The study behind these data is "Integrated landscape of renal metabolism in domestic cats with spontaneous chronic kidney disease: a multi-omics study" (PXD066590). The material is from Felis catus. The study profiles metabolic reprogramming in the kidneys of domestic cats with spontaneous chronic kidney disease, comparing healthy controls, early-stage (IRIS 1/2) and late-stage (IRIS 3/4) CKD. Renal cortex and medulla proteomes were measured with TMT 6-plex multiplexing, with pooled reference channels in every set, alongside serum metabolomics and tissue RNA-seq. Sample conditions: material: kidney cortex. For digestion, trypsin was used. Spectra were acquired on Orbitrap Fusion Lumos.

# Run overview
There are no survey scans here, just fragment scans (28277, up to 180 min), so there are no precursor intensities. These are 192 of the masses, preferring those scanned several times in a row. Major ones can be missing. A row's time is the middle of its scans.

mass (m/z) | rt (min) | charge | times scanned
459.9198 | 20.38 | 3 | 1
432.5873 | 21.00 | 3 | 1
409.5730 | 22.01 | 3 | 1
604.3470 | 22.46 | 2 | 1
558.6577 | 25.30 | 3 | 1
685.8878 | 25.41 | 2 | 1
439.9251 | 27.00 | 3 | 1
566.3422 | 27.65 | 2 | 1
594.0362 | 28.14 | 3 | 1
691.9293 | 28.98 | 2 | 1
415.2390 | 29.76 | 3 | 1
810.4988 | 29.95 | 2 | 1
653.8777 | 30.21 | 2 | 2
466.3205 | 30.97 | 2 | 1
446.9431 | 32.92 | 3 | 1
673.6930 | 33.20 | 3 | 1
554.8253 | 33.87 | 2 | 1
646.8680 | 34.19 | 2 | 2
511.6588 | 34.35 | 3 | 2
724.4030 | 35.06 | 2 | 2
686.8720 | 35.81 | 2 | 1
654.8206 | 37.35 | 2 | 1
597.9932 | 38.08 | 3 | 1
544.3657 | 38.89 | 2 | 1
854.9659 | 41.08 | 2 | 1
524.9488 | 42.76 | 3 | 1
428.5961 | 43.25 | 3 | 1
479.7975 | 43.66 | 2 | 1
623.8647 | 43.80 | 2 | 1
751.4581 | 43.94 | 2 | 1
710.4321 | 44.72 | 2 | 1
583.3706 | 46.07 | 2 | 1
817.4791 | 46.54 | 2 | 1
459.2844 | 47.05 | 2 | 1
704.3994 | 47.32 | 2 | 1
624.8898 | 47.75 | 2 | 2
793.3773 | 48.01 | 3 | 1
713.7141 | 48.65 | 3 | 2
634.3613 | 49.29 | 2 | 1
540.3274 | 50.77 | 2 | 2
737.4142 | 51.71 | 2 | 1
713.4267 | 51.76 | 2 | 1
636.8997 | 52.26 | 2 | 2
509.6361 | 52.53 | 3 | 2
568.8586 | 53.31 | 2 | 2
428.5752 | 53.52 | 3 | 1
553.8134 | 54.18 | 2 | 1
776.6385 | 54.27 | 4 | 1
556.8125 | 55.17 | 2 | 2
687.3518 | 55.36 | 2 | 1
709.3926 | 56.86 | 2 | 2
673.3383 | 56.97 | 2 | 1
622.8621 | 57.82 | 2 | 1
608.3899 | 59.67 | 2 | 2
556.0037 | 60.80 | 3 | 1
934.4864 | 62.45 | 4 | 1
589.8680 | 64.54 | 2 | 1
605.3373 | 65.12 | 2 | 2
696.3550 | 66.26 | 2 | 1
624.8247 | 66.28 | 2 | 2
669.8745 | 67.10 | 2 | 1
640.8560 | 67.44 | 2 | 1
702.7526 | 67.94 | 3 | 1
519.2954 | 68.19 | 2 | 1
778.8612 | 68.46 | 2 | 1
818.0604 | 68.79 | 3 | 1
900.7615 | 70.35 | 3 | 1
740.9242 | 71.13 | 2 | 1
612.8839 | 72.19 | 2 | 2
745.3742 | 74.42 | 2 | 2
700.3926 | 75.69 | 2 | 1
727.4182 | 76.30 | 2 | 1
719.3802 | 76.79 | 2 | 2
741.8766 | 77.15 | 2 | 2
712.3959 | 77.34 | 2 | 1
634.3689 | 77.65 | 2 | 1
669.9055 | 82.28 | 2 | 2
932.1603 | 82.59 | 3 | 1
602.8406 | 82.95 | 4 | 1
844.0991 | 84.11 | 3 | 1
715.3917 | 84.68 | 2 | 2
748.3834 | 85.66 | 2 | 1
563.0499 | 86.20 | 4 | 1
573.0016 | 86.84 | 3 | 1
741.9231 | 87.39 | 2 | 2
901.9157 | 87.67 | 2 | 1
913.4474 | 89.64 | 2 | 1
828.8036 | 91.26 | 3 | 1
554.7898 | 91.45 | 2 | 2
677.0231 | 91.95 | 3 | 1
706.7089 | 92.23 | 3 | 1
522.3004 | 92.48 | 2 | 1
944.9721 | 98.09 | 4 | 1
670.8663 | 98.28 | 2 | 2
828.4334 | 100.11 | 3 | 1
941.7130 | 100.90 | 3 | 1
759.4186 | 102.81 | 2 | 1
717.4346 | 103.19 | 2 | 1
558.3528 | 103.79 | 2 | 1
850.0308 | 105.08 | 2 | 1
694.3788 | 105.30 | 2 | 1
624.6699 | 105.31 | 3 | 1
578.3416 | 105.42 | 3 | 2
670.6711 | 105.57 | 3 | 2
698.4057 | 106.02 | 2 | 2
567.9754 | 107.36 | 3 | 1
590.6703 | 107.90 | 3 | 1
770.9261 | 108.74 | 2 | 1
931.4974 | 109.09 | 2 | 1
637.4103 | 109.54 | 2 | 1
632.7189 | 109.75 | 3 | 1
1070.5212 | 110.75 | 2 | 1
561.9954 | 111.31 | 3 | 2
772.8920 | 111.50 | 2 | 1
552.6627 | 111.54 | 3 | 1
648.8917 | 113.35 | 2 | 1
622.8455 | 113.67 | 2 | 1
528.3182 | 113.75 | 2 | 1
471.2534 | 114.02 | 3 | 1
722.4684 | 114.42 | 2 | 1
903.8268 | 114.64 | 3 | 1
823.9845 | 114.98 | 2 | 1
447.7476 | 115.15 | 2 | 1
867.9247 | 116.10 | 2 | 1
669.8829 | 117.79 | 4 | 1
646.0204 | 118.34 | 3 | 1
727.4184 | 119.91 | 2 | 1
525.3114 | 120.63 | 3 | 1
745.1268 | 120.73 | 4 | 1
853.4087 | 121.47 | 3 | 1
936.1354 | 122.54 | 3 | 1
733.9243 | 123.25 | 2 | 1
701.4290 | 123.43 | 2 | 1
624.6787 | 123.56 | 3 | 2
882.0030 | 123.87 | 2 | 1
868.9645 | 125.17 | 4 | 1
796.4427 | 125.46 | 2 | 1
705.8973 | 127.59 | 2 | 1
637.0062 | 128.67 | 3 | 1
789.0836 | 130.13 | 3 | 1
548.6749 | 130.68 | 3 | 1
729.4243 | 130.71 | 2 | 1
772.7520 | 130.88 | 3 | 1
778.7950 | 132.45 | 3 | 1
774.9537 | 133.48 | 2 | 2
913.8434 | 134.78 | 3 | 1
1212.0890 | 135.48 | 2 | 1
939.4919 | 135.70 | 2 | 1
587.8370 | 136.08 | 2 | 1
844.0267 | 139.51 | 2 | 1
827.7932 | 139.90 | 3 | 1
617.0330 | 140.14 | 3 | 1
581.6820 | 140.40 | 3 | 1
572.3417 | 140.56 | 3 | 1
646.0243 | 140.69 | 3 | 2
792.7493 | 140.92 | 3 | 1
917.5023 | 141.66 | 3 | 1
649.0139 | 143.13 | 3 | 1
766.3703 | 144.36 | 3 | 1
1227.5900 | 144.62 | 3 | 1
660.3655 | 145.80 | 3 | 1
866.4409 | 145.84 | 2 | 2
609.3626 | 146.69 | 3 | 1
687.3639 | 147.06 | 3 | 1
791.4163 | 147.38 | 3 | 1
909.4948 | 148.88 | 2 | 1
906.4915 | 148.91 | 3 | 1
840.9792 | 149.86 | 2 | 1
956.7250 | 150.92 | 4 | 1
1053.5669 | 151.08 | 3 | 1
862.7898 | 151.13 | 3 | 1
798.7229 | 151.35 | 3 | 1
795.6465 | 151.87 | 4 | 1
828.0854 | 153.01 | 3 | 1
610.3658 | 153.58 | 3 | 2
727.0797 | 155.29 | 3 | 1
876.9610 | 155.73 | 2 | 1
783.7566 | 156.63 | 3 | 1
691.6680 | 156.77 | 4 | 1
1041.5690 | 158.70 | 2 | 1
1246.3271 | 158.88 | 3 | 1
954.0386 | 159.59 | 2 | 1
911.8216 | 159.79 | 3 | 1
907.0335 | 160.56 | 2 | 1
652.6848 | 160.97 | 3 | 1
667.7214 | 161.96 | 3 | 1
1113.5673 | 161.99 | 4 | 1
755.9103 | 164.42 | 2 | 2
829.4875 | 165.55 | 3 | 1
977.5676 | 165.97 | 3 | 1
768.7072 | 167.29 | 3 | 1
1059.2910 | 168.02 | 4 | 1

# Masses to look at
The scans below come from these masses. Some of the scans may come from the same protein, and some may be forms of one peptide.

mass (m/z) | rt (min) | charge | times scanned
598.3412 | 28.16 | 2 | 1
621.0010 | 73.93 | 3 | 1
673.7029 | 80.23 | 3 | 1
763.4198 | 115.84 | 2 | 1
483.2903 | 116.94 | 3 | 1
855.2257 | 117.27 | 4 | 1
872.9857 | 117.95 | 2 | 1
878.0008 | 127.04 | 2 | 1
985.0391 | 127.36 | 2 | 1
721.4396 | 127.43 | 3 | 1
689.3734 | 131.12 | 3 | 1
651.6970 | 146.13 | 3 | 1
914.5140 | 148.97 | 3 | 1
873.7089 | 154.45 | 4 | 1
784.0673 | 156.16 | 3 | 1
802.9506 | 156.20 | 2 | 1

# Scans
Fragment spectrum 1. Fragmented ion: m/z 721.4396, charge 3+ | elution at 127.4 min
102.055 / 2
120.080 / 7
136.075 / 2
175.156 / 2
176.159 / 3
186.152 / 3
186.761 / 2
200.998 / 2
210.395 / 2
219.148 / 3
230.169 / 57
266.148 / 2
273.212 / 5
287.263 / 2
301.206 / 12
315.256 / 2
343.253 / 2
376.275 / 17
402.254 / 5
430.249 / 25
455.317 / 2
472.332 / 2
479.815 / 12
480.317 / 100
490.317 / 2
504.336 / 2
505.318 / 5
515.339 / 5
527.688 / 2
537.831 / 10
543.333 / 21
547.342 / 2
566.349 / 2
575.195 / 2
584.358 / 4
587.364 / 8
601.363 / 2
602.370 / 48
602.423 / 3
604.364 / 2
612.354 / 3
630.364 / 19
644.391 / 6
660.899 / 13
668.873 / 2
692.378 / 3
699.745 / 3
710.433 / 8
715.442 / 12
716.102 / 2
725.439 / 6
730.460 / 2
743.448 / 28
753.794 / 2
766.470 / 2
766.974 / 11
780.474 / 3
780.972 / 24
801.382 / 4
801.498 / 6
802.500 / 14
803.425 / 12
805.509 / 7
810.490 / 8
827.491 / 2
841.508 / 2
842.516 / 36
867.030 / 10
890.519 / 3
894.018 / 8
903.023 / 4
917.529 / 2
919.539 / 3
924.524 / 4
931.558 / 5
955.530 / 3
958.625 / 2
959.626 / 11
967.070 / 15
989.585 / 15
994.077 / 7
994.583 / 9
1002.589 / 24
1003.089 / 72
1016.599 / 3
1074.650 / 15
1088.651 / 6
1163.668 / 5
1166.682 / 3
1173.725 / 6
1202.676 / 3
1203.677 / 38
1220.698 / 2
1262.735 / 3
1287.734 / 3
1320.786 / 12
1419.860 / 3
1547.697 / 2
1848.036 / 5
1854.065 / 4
Suggested sequence: (tmt)-AELSLVFVDK(tmt)PEK(tmt) (prob. 99%)
Protein: Long-chain-fatty-acid--CoA ligase (ACSL1, A0ABI7X0L3)
Annotated peaks: 102.055 Imm-E; 120.080 Imm-F; 230.169 cleaved tag; 273.212 a1; 301.206 b1; 376.275 y1; 402.254 a2; 430.249 b2; 455.317 internal-K(tmt)P; 480.317 y4^2; 505.318 y2; 515.339 a3; 537.831 y5^2; 543.333 b3; 584.358 y3-18; 587.364 y6^2; 602.370 y3; 612.354 b4-18; 630.364 b4; 660.899 y7^2; 710.433 y8^2; 725.439 b5-18; 743.448 b5; 766.974 y9^2; 780.972 b10^2; 810.490 y10^2; 842.516 b6; 867.030 y11^2; 894.018 b12^2; 931.558 y12^2; 959.626 y4; 989.585 b7; 1074.650 y5; 1088.651 b8; 1173.725 y6; 1203.677 b9; 1320.786 y7; 1419.860 y8

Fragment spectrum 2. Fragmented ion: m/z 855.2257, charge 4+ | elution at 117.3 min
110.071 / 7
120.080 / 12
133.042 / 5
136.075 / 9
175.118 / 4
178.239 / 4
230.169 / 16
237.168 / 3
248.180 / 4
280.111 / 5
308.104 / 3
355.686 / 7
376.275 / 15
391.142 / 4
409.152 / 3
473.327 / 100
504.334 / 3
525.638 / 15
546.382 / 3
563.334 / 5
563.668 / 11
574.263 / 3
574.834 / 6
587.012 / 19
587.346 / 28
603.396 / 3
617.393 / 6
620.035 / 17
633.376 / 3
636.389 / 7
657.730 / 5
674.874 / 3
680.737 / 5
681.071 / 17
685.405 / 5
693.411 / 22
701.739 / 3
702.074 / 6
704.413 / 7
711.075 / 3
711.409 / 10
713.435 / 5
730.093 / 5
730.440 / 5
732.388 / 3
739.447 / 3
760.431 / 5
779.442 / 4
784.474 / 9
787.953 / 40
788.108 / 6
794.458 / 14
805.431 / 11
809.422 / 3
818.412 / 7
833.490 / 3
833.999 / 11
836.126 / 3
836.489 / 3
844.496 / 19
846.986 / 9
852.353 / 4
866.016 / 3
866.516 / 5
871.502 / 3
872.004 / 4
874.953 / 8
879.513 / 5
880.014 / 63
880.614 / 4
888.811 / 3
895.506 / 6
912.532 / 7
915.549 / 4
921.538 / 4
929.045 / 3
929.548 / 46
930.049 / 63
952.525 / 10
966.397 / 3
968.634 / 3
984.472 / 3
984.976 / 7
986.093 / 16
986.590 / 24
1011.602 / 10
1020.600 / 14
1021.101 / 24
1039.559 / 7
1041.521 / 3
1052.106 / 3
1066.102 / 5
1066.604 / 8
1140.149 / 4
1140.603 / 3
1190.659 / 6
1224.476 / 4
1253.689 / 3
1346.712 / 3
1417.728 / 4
Suggested sequence: (tmt)-QRPK(tmt)PPAPEDLAVIC(cam)FTSGTTGYPK(tmt) (prob. 99%)
Protein: Long-chain-fatty-acid--CoA ligase (ACSL1, A0ABI7X0L3)
Annotated peaks: 120.080 Imm-F; 133.042 Imm-C(cam); 136.075 Imm-Y; 230.169 cleaved tag; 237.168 y2^2; 280.111 internal-C(cam)F-28; 308.104 internal-C(cam)F; 376.275 y1; 391.142 internal-C(cam)FT-18; 409.152 internal-C(cam)FT; 473.327 y2; 525.638 b10^3; 563.334 b11^3; 587.012 b12^3; 587.346 b12^3 iso1; 617.393 b7^2; 620.035 b13^3; 636.389 y3; 657.730 b14^3; 693.411 y4; 711.075 b15^3; 730.440 b9^2; 779.442 b10-17^2; 787.953 b10^2; 794.458 y5; 844.496 b11^2; 871.502 b12-17^2; 872.004 b12-17^2 iso1; 880.014 b12^2; 895.506 y6; 929.548 b13^2; 930.049 b13^2 iso1; 952.525 y7; 968.634 b4; 986.093 b14^2; 986.590 b14^2 iso1; 1039.559 y8; 1066.102 b15^2; 1066.604 b15^2 iso1; 1140.603 y9

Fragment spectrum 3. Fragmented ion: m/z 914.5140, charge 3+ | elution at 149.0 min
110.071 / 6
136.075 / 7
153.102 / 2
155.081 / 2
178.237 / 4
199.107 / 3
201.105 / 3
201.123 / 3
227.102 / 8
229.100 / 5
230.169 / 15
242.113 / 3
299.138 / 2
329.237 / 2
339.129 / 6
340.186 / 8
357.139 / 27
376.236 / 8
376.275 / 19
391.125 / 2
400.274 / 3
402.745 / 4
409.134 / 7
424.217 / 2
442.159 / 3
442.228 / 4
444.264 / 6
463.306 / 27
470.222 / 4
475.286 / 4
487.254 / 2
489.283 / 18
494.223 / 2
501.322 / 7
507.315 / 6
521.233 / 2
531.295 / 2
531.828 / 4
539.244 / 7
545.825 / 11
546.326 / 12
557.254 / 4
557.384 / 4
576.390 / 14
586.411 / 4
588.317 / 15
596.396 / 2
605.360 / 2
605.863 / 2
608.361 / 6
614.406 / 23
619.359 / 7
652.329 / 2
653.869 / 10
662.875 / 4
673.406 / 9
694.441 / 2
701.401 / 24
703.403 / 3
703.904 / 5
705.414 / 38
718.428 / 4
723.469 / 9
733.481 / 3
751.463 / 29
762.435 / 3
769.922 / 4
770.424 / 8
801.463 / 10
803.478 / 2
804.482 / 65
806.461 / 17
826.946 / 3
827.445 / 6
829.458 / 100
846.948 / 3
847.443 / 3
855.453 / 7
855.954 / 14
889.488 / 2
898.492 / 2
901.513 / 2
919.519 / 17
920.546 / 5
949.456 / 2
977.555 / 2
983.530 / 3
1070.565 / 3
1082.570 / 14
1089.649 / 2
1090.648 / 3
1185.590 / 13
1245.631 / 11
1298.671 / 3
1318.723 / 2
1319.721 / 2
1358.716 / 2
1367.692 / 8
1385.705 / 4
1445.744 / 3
Suggested sequence: (tmt)-GITLHPELFSVDNGLLTPTMK(tmt) (prob. 99%)
Protein: Long-chain-fatty-acid--CoA ligase (ACSL1, A0ABI7X0L3)
Annotated peaks: 110.071 Imm-H; 230.169 cleaved tag; 340.186 internal-PEL; 376.236 b5^2; 376.275 y1; 400.274 b2; 487.254 internal-PELF; 489.283 b7^2; 501.322 b3; 507.315 y2; 545.825 b8^2; 546.326 b8^2 iso1; 586.411 a4; 596.396 b4-18; 608.361 y3; 614.406 b4; 619.359 b9^2; 653.869 b10-18^2; 662.875 b10^2; 703.403 b11-18^2; 705.414 y4; 723.469 a5; 751.463 b5; 769.922 b12^2; 770.424 b12^2 iso1; 806.461 y5; 826.946 b13^2; 846.948 b14-17^2; 847.443 b14-17^2 iso1; 855.453 b14^2; 855.954 b14^2 iso1; 977.555 b7; 1089.649 y8; 1090.648 b8; 1318.723 y10; 1319.721 y10 iso1

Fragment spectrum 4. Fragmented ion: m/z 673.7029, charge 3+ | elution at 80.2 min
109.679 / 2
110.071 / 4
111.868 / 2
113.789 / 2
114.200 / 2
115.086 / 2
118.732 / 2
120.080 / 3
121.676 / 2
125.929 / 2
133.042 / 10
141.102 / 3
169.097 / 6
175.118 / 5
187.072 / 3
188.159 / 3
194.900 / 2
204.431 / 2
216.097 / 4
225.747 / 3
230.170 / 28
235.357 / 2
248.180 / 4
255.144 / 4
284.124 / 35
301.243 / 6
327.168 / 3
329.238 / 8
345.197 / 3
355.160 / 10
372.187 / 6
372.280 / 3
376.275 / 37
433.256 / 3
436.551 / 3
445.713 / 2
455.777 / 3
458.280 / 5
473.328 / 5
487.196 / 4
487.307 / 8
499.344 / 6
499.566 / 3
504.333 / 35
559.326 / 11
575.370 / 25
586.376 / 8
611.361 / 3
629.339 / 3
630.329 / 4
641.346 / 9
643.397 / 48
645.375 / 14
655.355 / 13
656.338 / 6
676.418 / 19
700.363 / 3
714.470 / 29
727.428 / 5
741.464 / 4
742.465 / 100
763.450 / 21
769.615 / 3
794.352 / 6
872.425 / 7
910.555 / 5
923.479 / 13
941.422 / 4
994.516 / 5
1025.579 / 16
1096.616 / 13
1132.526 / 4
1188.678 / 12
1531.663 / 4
Suggested sequence: (tmt)-VGLSGVPADAC(cam)STAQK(tmt) (prob. 99%)
Protein: N-acylneuraminate cytidylyltransferase (CMAS, A0ABI7YXC5)
Annotated peaks: 133.042 Imm-C(cam); 141.102 internal-PA-28; 169.097 internal-PA; 187.072 internal-AD; 230.170 cleaved tag; 284.124 internal-PAD; 301.243 a1; 329.238 b1; 355.160 internal-PADA; 376.275 y1; 487.307 y2-17; 499.344 b3; 504.333 y2; 575.370 y3; 586.376 b4; 643.397 b5; 676.418 y4; 714.470 a6; 742.465 b6; 763.450 y5; 910.555 b8; 923.479 y6; 994.516 y7; 1025.579 b9; 1096.616 b10

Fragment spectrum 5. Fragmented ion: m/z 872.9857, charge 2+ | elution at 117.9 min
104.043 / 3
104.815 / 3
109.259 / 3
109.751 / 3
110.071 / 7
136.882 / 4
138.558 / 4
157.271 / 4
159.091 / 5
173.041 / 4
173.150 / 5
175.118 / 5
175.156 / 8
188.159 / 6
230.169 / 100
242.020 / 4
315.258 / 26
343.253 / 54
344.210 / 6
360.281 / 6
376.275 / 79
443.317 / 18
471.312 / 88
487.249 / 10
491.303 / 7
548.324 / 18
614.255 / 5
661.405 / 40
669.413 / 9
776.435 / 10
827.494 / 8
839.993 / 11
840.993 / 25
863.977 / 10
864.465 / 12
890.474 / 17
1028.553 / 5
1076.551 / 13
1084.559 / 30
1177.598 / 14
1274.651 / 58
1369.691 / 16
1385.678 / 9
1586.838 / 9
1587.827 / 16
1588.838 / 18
Suggested sequence: (tmt)-LQPTWNDLGDK(tmt) (prob. 99%)
Protein: protein disulfide-isomerase (TXNDC5, A0ABI7XHH0)
Annotated peaks: 159.091 Imm-W; 230.169 cleaved tag; 315.258 a1; 343.253 b1; 376.275 y1; 443.317 a2; 471.312 b2; 491.303 y2; 548.324 y3; 614.255 internal-PTWND; 661.405 y4; 669.413 b4; 776.435 y5; 863.977 p-18^2; 864.465 p-17^2; 890.474 y6; 1076.551 y7; 1084.559 b7; 1177.598 y8; 1274.651 y9; 1369.691 b10; 1385.678 y10-17

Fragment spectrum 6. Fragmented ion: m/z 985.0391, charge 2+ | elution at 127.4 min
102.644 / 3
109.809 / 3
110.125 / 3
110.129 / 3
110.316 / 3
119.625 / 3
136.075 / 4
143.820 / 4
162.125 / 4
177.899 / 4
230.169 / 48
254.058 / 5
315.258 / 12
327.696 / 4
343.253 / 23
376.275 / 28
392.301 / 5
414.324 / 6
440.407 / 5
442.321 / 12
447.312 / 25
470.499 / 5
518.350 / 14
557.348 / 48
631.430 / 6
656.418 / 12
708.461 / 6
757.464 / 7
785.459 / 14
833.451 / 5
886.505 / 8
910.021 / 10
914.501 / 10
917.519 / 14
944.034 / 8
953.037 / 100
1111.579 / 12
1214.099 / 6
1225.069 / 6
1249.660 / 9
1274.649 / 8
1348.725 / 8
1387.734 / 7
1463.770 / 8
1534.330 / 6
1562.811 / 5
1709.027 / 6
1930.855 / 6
Suggested sequence: (tmt)-LVDVEEM(ox)NYLAAK(tmt) (prob. 99%)
Protein: Long-chain-fatty-acid--CoA ligase (ACSL1, A0ABI7X0L3)
Annotated peaks: 136.075 Imm-Y; 230.169 cleaved tag; 315.258 a1; 343.253 b1; 376.275 y1; 414.324 a2; 442.321 b2; 447.312 y2; 518.350 y3; 557.348 b3; 631.430 y4; 656.418 b4; 757.464 a5; 785.459 b5; 886.505 a6; 914.501 b6; 953.037 p-64^2; 1111.579 b8-64; 1249.660 y9-64; 1274.649 b9-64; 1348.725 y10-64; 1387.734 b10-64

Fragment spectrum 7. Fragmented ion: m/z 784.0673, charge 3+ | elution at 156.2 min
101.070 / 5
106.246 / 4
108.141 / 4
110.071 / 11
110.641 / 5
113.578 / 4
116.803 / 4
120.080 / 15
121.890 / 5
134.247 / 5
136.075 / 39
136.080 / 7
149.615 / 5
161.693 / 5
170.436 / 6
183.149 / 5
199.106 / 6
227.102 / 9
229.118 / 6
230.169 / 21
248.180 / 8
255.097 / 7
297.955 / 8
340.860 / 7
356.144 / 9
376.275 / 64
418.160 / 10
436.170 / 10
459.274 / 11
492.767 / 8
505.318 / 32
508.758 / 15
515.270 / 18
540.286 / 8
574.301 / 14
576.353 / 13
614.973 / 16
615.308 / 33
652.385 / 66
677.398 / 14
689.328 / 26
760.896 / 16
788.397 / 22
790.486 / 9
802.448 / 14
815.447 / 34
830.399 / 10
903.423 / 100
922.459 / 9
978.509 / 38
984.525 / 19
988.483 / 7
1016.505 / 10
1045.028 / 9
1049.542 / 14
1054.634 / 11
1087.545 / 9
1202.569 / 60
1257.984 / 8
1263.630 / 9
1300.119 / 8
Suggested sequence: (tmt)-TQN(deam)DVDIADVAYYFEK(tmt) (prob. 98%)
Protein: Epithelial cell adhesion molecule (EPCAM, A0ABI7X5K1)
Annotated peaks: 101.070 Imm-Q; 120.080 Imm-F; 136.075 Imm-Y; 229.118 internal-DI; 230.169 cleaved tag; 376.275 y1; 459.274 b2; 505.318 y2; 574.301 b3; 652.385 y3; 689.328 b4; 788.397 b5; 815.447 y4; 903.423 b6; 978.509 y5; 1016.505 b7; 1049.542 y6; 1087.545 b8; 1202.569 b9; 1263.630 y8

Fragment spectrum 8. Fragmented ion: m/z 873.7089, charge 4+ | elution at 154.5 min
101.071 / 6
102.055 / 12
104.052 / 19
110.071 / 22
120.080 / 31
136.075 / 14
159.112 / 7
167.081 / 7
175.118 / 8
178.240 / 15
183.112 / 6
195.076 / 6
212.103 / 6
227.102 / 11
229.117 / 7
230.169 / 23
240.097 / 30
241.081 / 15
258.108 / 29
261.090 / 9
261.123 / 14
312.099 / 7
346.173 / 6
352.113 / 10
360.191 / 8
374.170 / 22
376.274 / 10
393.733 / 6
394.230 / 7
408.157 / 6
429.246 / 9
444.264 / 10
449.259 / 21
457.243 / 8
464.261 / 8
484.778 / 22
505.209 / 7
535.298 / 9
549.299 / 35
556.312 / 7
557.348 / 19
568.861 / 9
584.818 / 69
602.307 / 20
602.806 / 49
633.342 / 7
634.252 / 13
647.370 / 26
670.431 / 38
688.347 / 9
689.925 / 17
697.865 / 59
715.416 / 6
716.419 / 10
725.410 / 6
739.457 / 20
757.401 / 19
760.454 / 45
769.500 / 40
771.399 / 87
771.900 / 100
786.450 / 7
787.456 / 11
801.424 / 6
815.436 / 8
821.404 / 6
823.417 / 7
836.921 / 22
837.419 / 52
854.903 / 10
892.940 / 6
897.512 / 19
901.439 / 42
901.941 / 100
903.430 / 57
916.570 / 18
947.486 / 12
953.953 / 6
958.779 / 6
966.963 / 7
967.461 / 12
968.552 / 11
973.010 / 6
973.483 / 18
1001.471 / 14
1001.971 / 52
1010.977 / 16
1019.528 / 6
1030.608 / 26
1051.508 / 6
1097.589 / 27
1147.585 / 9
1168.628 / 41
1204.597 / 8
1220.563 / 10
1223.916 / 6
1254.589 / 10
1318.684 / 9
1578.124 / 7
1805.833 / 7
Suggested sequence: (tmt)-VDLLVFNPPYVVTPPEEVGSHGVEAAWAGGR (prob. 90%)
Protein: Methyltransferase small domain-containing protein (N6AMT1, A0ABI7Y8R7)
Annotated peaks: 102.055 Imm-E; 110.071 Imm-H; 120.080 Imm-F; 136.075 Imm-Y; 175.118 y1; 230.169 cleaved tag; 444.264 b2; 557.348 b3; 670.431 b4; 688.347 y7; 769.500 b5; 821.404 y24^3; 854.903 y17^2; 903.430 y18^2; 916.570 b6; 953.953 y19^2; 973.483 y10; 1030.608 b7; 1254.589 y13

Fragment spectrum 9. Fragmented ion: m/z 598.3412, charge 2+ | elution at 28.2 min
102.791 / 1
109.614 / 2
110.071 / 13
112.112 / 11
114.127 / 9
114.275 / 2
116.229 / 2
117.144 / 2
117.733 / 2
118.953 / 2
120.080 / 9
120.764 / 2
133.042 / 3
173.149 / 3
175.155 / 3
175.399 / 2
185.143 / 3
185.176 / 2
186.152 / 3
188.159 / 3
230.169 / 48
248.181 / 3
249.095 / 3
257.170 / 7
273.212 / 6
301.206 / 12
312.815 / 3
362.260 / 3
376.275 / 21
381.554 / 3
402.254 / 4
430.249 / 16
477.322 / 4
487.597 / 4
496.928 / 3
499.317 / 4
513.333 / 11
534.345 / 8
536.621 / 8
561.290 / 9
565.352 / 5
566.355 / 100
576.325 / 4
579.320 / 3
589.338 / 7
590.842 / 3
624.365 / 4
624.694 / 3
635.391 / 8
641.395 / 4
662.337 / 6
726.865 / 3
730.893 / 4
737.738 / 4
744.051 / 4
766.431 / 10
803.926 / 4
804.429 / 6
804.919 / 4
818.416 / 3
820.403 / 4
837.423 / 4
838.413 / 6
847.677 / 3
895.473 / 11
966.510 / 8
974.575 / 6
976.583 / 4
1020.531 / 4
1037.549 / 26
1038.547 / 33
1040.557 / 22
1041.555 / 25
Suggested sequence: (tmt)-AEMTGTK(tmt) (prob. 99%)
Protein: Epithelial cell adhesion molecule (EPCAM, A0ABI7X5K1)
Annotated peaks: 230.169 cleaved tag; 273.212 a1; 301.206 b1; 376.275 y1; 402.254 a2; 430.249 b2; 477.322 y2; 534.345 y3; 561.290 b3; 589.338 p-18^2; 635.391 y4; 662.337 b4; 766.431 y5; 820.403 b6; 895.473 y6

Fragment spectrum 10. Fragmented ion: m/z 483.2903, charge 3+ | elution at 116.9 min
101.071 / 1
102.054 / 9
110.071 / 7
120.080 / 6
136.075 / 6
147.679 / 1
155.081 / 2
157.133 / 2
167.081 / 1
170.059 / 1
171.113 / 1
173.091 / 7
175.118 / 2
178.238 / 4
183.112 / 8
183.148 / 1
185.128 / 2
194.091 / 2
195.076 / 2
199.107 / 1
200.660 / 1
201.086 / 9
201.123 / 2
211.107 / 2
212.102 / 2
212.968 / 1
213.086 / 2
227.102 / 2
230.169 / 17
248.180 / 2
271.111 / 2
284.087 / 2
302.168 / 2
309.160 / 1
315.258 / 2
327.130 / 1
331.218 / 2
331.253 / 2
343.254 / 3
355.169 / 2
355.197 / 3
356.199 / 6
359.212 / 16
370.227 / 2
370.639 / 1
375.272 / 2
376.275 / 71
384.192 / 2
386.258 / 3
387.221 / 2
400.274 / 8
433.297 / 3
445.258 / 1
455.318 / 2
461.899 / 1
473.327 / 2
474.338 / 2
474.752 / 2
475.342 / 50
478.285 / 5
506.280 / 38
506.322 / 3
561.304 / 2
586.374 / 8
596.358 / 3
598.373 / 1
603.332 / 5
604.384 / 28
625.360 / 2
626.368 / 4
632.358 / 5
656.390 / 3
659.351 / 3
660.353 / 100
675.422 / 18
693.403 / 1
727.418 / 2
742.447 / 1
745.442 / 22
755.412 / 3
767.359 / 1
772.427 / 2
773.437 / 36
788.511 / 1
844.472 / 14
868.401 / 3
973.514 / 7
Suggested sequence: (tmt)-EFPGLAEVK(tmt) (prob. 99%)
Protein: protein disulfide-isomerase (TXNDC5, A0ABI7XHH0)
Annotated peaks: 102.054 Imm-E; 120.080 Imm-F; 155.081 internal-PG; 157.133 internal-LA-28; 171.113 internal-GL; 173.091 internal-AE-28; 185.128 internal-LA; 201.086 internal-AE; 230.169 cleaved tag; 331.218 a1; 359.212 b1; 376.275 y1; 475.342 y2; 478.285 a2; 506.280 b2; 586.374 y3-18; 603.332 b3; 604.384 y3; 632.358 a4; 660.353 b4; 675.422 y4; 745.442 a5; 773.437 b5; 788.511 y5; 844.472 b6; 973.514 b7

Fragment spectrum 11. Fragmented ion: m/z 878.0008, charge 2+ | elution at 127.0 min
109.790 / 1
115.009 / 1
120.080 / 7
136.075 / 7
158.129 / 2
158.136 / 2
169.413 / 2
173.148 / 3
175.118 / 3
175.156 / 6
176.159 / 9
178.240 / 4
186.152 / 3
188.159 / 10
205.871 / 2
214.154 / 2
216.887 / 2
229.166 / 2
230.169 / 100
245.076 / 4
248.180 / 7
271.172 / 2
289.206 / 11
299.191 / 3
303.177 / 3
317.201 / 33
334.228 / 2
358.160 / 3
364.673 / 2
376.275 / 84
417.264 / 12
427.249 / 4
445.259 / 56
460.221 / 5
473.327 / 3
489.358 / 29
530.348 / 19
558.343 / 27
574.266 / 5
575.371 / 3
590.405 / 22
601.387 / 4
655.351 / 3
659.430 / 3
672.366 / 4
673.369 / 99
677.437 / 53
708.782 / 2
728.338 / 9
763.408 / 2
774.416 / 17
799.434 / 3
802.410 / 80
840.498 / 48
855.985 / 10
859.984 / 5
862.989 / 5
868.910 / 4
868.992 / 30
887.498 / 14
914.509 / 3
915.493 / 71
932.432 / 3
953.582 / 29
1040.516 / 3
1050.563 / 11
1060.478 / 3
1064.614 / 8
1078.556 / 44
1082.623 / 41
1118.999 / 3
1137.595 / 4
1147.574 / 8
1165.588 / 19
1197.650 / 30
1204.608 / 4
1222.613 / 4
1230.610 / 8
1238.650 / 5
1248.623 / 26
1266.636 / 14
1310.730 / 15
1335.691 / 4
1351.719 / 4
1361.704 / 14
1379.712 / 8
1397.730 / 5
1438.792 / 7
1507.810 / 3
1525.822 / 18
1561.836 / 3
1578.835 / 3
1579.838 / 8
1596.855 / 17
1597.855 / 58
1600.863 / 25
Suggested sequence: (tmt)-SQIDELYSTIK(tmt) (prob. 99%)
Protein: Long-chain-fatty-acid--CoA ligase (ACSL1, A0ABI7X0L3)
Annotated peaks: 136.075 Imm-Y; 230.169 cleaved tag; 245.076 internal-DE; 289.206 a1; 317.201 b1; 358.160 internal-IDE; 376.275 y1; 417.264 a2; 427.249 b2-18; 445.259 b2; 489.358 y2; 530.348 a3; 558.343 b3; 590.405 y3; 659.430 y4-18; 673.369 b4; 677.437 y4; 774.416 a5; 802.410 b5; 840.498 y5; 868.992 p-18^2; 887.498 a6; 915.493 b6; 953.582 y6; 1050.563 a7; 1064.614 y7-18; 1078.556 b7; 1082.623 y7; 1137.595 a8; 1147.574 b8-18; 1165.588 b8; 1197.650 y8; 1248.623 b9-18; 1266.636 b9; 1310.730 y9; 1351.719 a10; 1361.704 b10-18; 1379.712 b10; 1438.792 y10

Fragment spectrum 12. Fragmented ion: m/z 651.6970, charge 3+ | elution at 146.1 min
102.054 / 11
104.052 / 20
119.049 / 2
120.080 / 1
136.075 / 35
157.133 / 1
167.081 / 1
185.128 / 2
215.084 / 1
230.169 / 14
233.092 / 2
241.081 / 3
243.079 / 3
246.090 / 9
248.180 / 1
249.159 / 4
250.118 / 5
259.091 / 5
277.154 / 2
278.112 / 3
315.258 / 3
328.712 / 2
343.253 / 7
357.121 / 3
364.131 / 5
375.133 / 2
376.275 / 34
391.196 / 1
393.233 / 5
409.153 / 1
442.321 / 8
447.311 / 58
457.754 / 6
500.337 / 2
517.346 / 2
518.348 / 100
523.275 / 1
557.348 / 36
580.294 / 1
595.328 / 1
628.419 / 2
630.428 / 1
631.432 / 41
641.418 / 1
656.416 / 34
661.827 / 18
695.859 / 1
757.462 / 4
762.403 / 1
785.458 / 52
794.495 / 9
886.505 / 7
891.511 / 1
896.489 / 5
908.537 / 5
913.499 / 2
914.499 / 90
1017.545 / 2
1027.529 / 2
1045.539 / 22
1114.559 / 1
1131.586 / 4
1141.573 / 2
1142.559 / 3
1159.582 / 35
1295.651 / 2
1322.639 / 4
Relative to scan 6, the neutral mass is about 15.99 Da lighter. Shared peaks include scan 6's b3, b4, b5, b6, y1, y2, y3 and y4.
Suggested sequence: (tmt)-LVDVEEMNYLAAK(tmt) (prob. 99%)
Protein: Long-chain-fatty-acid--CoA ligase (ACSL1, A0ABI7X0L3)
Annotated peaks: 102.054 Imm-E; 104.052 Imm-M; 136.075 Imm-Y; 157.133 internal-LA-28; 185.128 internal-LA; 230.169 cleaved tag; 241.081 internal-EE-18; 246.090 internal-MN; 249.159 internal-YL-28; 250.118 internal-NY-28; 259.091 internal-EE; 277.154 internal-YL; 278.112 internal-NY; 315.258 a1; 343.253 b1; 357.121 internal-EMN-18; 375.133 internal-EMN; 376.275 y1; 391.196 internal-NYL; 409.153 internal-MNY; 442.321 b2; 447.311 y2; 500.337 y3-18; 518.348 y3; 557.348 b3; 628.419 a4; 631.432 y4; 656.416 b4; 757.462 a5; 785.458 b5; 794.495 y5; 886.505 a6; 891.511 y6-17; 896.489 b6-18; 908.537 y6; 914.499 b6; 1017.545 a7; 1027.529 b7-18; 1045.539 b7; 1131.586 a8; 1141.573 b8-18; 1142.559 b8-17; 1159.582 b8; 1322.639 b9

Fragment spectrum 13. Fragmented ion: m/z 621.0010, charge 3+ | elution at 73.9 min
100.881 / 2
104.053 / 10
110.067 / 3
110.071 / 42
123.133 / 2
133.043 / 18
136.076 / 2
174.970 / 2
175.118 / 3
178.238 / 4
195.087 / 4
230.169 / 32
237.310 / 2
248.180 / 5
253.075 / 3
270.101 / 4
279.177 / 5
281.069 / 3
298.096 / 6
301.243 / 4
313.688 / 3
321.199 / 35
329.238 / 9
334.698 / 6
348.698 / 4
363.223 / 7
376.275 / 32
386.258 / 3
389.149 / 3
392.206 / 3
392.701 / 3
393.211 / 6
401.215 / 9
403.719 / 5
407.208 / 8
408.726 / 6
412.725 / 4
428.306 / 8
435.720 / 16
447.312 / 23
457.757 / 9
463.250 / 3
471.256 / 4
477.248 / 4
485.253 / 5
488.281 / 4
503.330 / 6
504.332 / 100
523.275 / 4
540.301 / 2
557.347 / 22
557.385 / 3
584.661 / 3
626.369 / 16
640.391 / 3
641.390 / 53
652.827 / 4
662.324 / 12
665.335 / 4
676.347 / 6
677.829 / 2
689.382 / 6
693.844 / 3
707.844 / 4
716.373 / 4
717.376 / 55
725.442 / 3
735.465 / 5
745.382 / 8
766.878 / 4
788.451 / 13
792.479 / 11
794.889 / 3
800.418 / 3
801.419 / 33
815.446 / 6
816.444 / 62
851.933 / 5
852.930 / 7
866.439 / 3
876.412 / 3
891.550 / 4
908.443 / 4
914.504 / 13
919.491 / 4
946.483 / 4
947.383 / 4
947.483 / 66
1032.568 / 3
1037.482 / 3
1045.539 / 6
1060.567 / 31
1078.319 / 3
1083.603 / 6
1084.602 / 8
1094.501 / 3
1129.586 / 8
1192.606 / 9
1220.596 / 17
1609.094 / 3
Suggested sequence: (tmt)-VVEC(cam)VMLC(cam)HGAK(tmt) (prob. 99%)
Protein: Long-chain-fatty-acid--CoA ligase (ACSL1, A0ABI7X0L3)
Annotated peaks: 104.053 Imm-M; 110.071 Imm-H; 133.043 Imm-C(cam); 195.087 internal-HG; 230.169 cleaved tag; 270.101 internal-C(cam)H-28; 298.096 internal-C(cam)H; 301.243 a1; 321.199 y4^2; 329.238 b1; 376.275 y1; 389.149 internal-VEC(cam); 392.701 y5-17^2; 401.215 y5^2; 428.306 b2; 447.312 y2; 457.757 y6^2; 504.332 y3; 523.275 y7^2; 557.347 b3; 641.390 y4; 652.827 y9^2; 689.382 a4; 707.844 b10^2; 717.376 b4; 766.878 y11^2; 788.451 a5; 801.419 y5; 816.444 b5; 914.504 y6; 919.491 a6; 947.483 b6; 1032.568 a7; 1045.539 y7; 1060.567 b7; 1192.606 a8; 1220.596 b8

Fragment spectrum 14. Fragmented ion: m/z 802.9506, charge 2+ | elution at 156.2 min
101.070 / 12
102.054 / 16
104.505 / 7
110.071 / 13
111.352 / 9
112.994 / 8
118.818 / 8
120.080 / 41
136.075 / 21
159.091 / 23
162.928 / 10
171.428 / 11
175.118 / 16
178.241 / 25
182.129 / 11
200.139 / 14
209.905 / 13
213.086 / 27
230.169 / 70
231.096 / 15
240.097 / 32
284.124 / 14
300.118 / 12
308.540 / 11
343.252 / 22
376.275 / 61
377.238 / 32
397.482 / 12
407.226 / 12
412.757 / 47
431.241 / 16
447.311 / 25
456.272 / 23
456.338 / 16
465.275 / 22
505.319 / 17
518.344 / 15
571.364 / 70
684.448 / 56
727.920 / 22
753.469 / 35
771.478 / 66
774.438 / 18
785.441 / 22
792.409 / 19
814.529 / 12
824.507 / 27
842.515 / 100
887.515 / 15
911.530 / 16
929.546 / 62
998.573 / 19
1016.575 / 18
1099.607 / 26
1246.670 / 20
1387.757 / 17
Suggested sequence: (tmt)-LLDISASSTEQVL (prob. 99%)
Protein: Mitochondrial import inner membrane translocase subunit TIM44 (TIMM44, A0ABI8AM27)
Annotated peaks: 101.070 Imm-Q; 102.054 Imm-E; 230.169 cleaved tag; 343.252 b1; 456.338 b2; 571.364 b3; 684.448 b4; 753.469 b5-18; 771.478 b5; 824.507 b6-18; 842.515 b6; 911.530 b7-18; 929.546 b7; 998.573 b8-18; 1016.575 b8; 1099.607 b9-18; 1246.670 b10

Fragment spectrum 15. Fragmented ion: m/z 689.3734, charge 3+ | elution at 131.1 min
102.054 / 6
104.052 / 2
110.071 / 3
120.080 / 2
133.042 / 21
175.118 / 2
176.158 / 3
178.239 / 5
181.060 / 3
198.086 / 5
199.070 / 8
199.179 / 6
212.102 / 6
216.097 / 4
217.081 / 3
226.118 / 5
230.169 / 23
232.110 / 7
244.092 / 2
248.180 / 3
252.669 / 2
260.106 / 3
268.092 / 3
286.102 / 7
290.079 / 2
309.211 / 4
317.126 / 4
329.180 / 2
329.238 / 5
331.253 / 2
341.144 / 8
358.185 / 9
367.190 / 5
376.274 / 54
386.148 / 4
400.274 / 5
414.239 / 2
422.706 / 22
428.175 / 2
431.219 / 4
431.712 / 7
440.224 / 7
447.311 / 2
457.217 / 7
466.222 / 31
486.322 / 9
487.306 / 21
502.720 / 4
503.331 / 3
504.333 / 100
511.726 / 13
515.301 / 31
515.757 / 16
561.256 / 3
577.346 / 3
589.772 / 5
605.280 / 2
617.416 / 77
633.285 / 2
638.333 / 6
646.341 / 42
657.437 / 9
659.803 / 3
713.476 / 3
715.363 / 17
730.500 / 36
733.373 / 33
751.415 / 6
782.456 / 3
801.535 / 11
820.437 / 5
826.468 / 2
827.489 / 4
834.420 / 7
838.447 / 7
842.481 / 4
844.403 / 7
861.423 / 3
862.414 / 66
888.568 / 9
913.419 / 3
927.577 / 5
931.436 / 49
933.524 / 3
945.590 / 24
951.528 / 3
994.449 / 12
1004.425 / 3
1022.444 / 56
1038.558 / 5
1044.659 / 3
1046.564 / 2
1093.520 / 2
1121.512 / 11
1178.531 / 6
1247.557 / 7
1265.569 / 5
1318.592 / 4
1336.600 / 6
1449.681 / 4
Suggested sequence: (tmt)-VADMSEC(cam)VGSALIQK(tmt) (prob. 99%)
Protein: Long-chain-fatty-acid--CoA ligase (ACSL1, A0ABI7X0L3)
Annotated peaks: 102.054 Imm-E; 104.052 Imm-M; 133.042 Imm-C(cam); 198.086 internal-GSA-18; 199.070 internal-SE-18; 216.097 internal-GSA; 217.081 internal-SE; 230.169 cleaved tag; 232.110 internal-C(cam)V-28; 252.669 y2^2; 260.106 internal-C(cam)V; 290.079 internal-EC(cam); 309.211 y3^2; 317.126 internal-C(cam)VG; 329.180 internal-GSAL; 329.238 b1; 376.274 y1; 400.274 b2; 486.322 y2-18; 487.306 a3; 504.333 y2; 515.301 b3; 617.416 y3; 646.341 b4; 713.476 y4-17; 715.363 b5-18; 730.500 y4; 733.373 b5; 801.535 y5; 834.420 a6; 844.403 b6-18; 862.414 b6; 888.568 y6; 927.577 y7-18; 945.590 y7; 994.449 a7; 1004.425 b7-18; 1022.444 b7; 1044.659 y8; 1093.520 a8; 1121.512 b8; 1178.531 b9; 1247.557 b10-18; 1265.569 b10; 1318.592 b11-18; 1336.600 b11; 1449.681 b12

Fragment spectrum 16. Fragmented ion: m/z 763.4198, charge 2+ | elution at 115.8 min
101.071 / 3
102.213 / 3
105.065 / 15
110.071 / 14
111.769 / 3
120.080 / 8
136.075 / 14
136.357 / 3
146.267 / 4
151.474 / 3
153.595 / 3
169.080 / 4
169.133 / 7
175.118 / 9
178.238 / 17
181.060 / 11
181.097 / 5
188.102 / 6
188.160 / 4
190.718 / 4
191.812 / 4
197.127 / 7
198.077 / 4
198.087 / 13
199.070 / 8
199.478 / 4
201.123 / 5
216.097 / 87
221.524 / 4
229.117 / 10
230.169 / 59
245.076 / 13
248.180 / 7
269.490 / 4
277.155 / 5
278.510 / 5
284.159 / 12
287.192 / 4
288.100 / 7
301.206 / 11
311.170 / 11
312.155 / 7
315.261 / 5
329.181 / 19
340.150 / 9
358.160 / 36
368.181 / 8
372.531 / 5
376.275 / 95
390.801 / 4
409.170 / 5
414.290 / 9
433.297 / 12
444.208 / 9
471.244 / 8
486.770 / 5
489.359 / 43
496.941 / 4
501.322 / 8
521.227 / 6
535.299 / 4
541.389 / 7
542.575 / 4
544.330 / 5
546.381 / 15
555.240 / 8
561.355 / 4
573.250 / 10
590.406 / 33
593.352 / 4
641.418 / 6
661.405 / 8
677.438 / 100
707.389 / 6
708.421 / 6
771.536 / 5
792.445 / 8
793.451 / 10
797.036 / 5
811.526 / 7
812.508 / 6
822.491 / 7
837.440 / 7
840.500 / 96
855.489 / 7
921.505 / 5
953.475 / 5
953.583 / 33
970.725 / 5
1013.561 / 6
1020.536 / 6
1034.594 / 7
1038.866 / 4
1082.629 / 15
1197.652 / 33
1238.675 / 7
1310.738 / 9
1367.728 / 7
Against scan 11, this peptide measures about 229.16 Da lighter. Recurring here: scan 11's y2, y3, y4, y5, y6, y7, y8 and y9. Shifted by that mass: that scan's b2 to 216.097, b3 to 329.181, b4 to 444.208, b5 to 573.250.
Suggested sequence: SQIDELYSTIK(tmt) (prob. 99%)
Protein: Long-chain-fatty-acid--CoA ligase (ACSL1, A0ABI7X0L3)
Annotated peaks: 101.071 Imm-Q; 136.075 Imm-Y; 188.102 a2; 198.087 b2-18; 199.070 b2-17; 201.123 internal-ID-28; 216.097 b2; 229.117 internal-ID; 230.169 cleaved tag; 245.076 internal-DE; 277.155 internal-LY; 311.170 b3-18; 312.155 b3-17; 329.181 b3; 340.150 internal-IDE-18; 358.160 internal-IDE; 376.275 y1; 444.208 b4; 471.244 internal-IDEL; 489.359 y2; 555.240 b5-18; 573.250 b5; 590.406 y3; 677.438 y4; 822.491 y5-18; 840.500 y5; 953.583 y6; 1082.629 y7; 1197.652 y8; 1310.738 y9

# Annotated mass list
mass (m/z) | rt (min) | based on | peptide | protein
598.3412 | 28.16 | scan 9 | (tmt)-AEMTGTK(tmt) | EPCAM
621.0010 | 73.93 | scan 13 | (tmt)-VVEC(cam)VMLC(cam)HGAK(tmt) | ACSL1
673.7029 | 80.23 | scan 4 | (tmt)-VGLSGVPADAC(cam)STAQK(tmt) | CMAS
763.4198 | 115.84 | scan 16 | SQIDELYSTIK(tmt) | ACSL1
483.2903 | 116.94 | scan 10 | (tmt)-EFPGLAEVK(tmt) | TXNDC5
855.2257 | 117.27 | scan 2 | (tmt)-QRPK(tmt)PPAPEDLAVIC(cam)FTSGTTGYPK(tmt) | ACSL1
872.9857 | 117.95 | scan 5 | (tmt)-LQPTWNDLGDK(tmt) | TXNDC5
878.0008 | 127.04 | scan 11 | (tmt)-SQIDELYSTIK(tmt) | ACSL1
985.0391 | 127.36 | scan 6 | (tmt)-LVDVEEM(ox)NYLAAK(tmt) | ACSL1
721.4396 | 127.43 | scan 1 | (tmt)-AELSLVFVDK(tmt)PEK(tmt) | ACSL1
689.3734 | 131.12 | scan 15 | (tmt)-VADMSEC(cam)VGSALIQK(tmt) | ACSL1
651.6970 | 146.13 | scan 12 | (tmt)-LVDVEEMNYLAAK(tmt) | ACSL1
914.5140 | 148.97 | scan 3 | (tmt)-GITLHPELFSVDNGLLTPTMK(tmt) | ACSL1
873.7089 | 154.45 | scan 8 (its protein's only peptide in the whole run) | (tmt)-VDLLVFNPPYVVTPPEEVGSHGVEAAWAGGR | N6AMT1 (rests on one peptide)
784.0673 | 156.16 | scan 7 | (tmt)-TQN(deam)DVDIADVAYYFEK(tmt) | EPCAM
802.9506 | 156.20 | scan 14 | (tmt)-LLDISASSTEQVL | TIMM44

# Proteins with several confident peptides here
- Scans 1, 2, 3, 6, 11, 12, 13, 15 and 16: 7 peptides of Long-chain-fatty-acid--CoA ligase (ACSL1, A0ABI7X0L3). These scans cover residues 126-140, 193-205, 260-284, 329-340, 491-503, 655-675 and 687-697 of its 698 residues.
- Scans 5 and 10: 2 peptides of protein disulfide-isomerase (TXNDC5, A0ABI7XHH0). These scans cover residues 98-108 and 369-377 of its 434 residues.
- Scans 7 and 9: 2 peptides of Epithelial cell adhesion molecule (EPCAM, A0ABI7X5K1). These scans cover residues 71-77 and 203-218 of its 314 residues.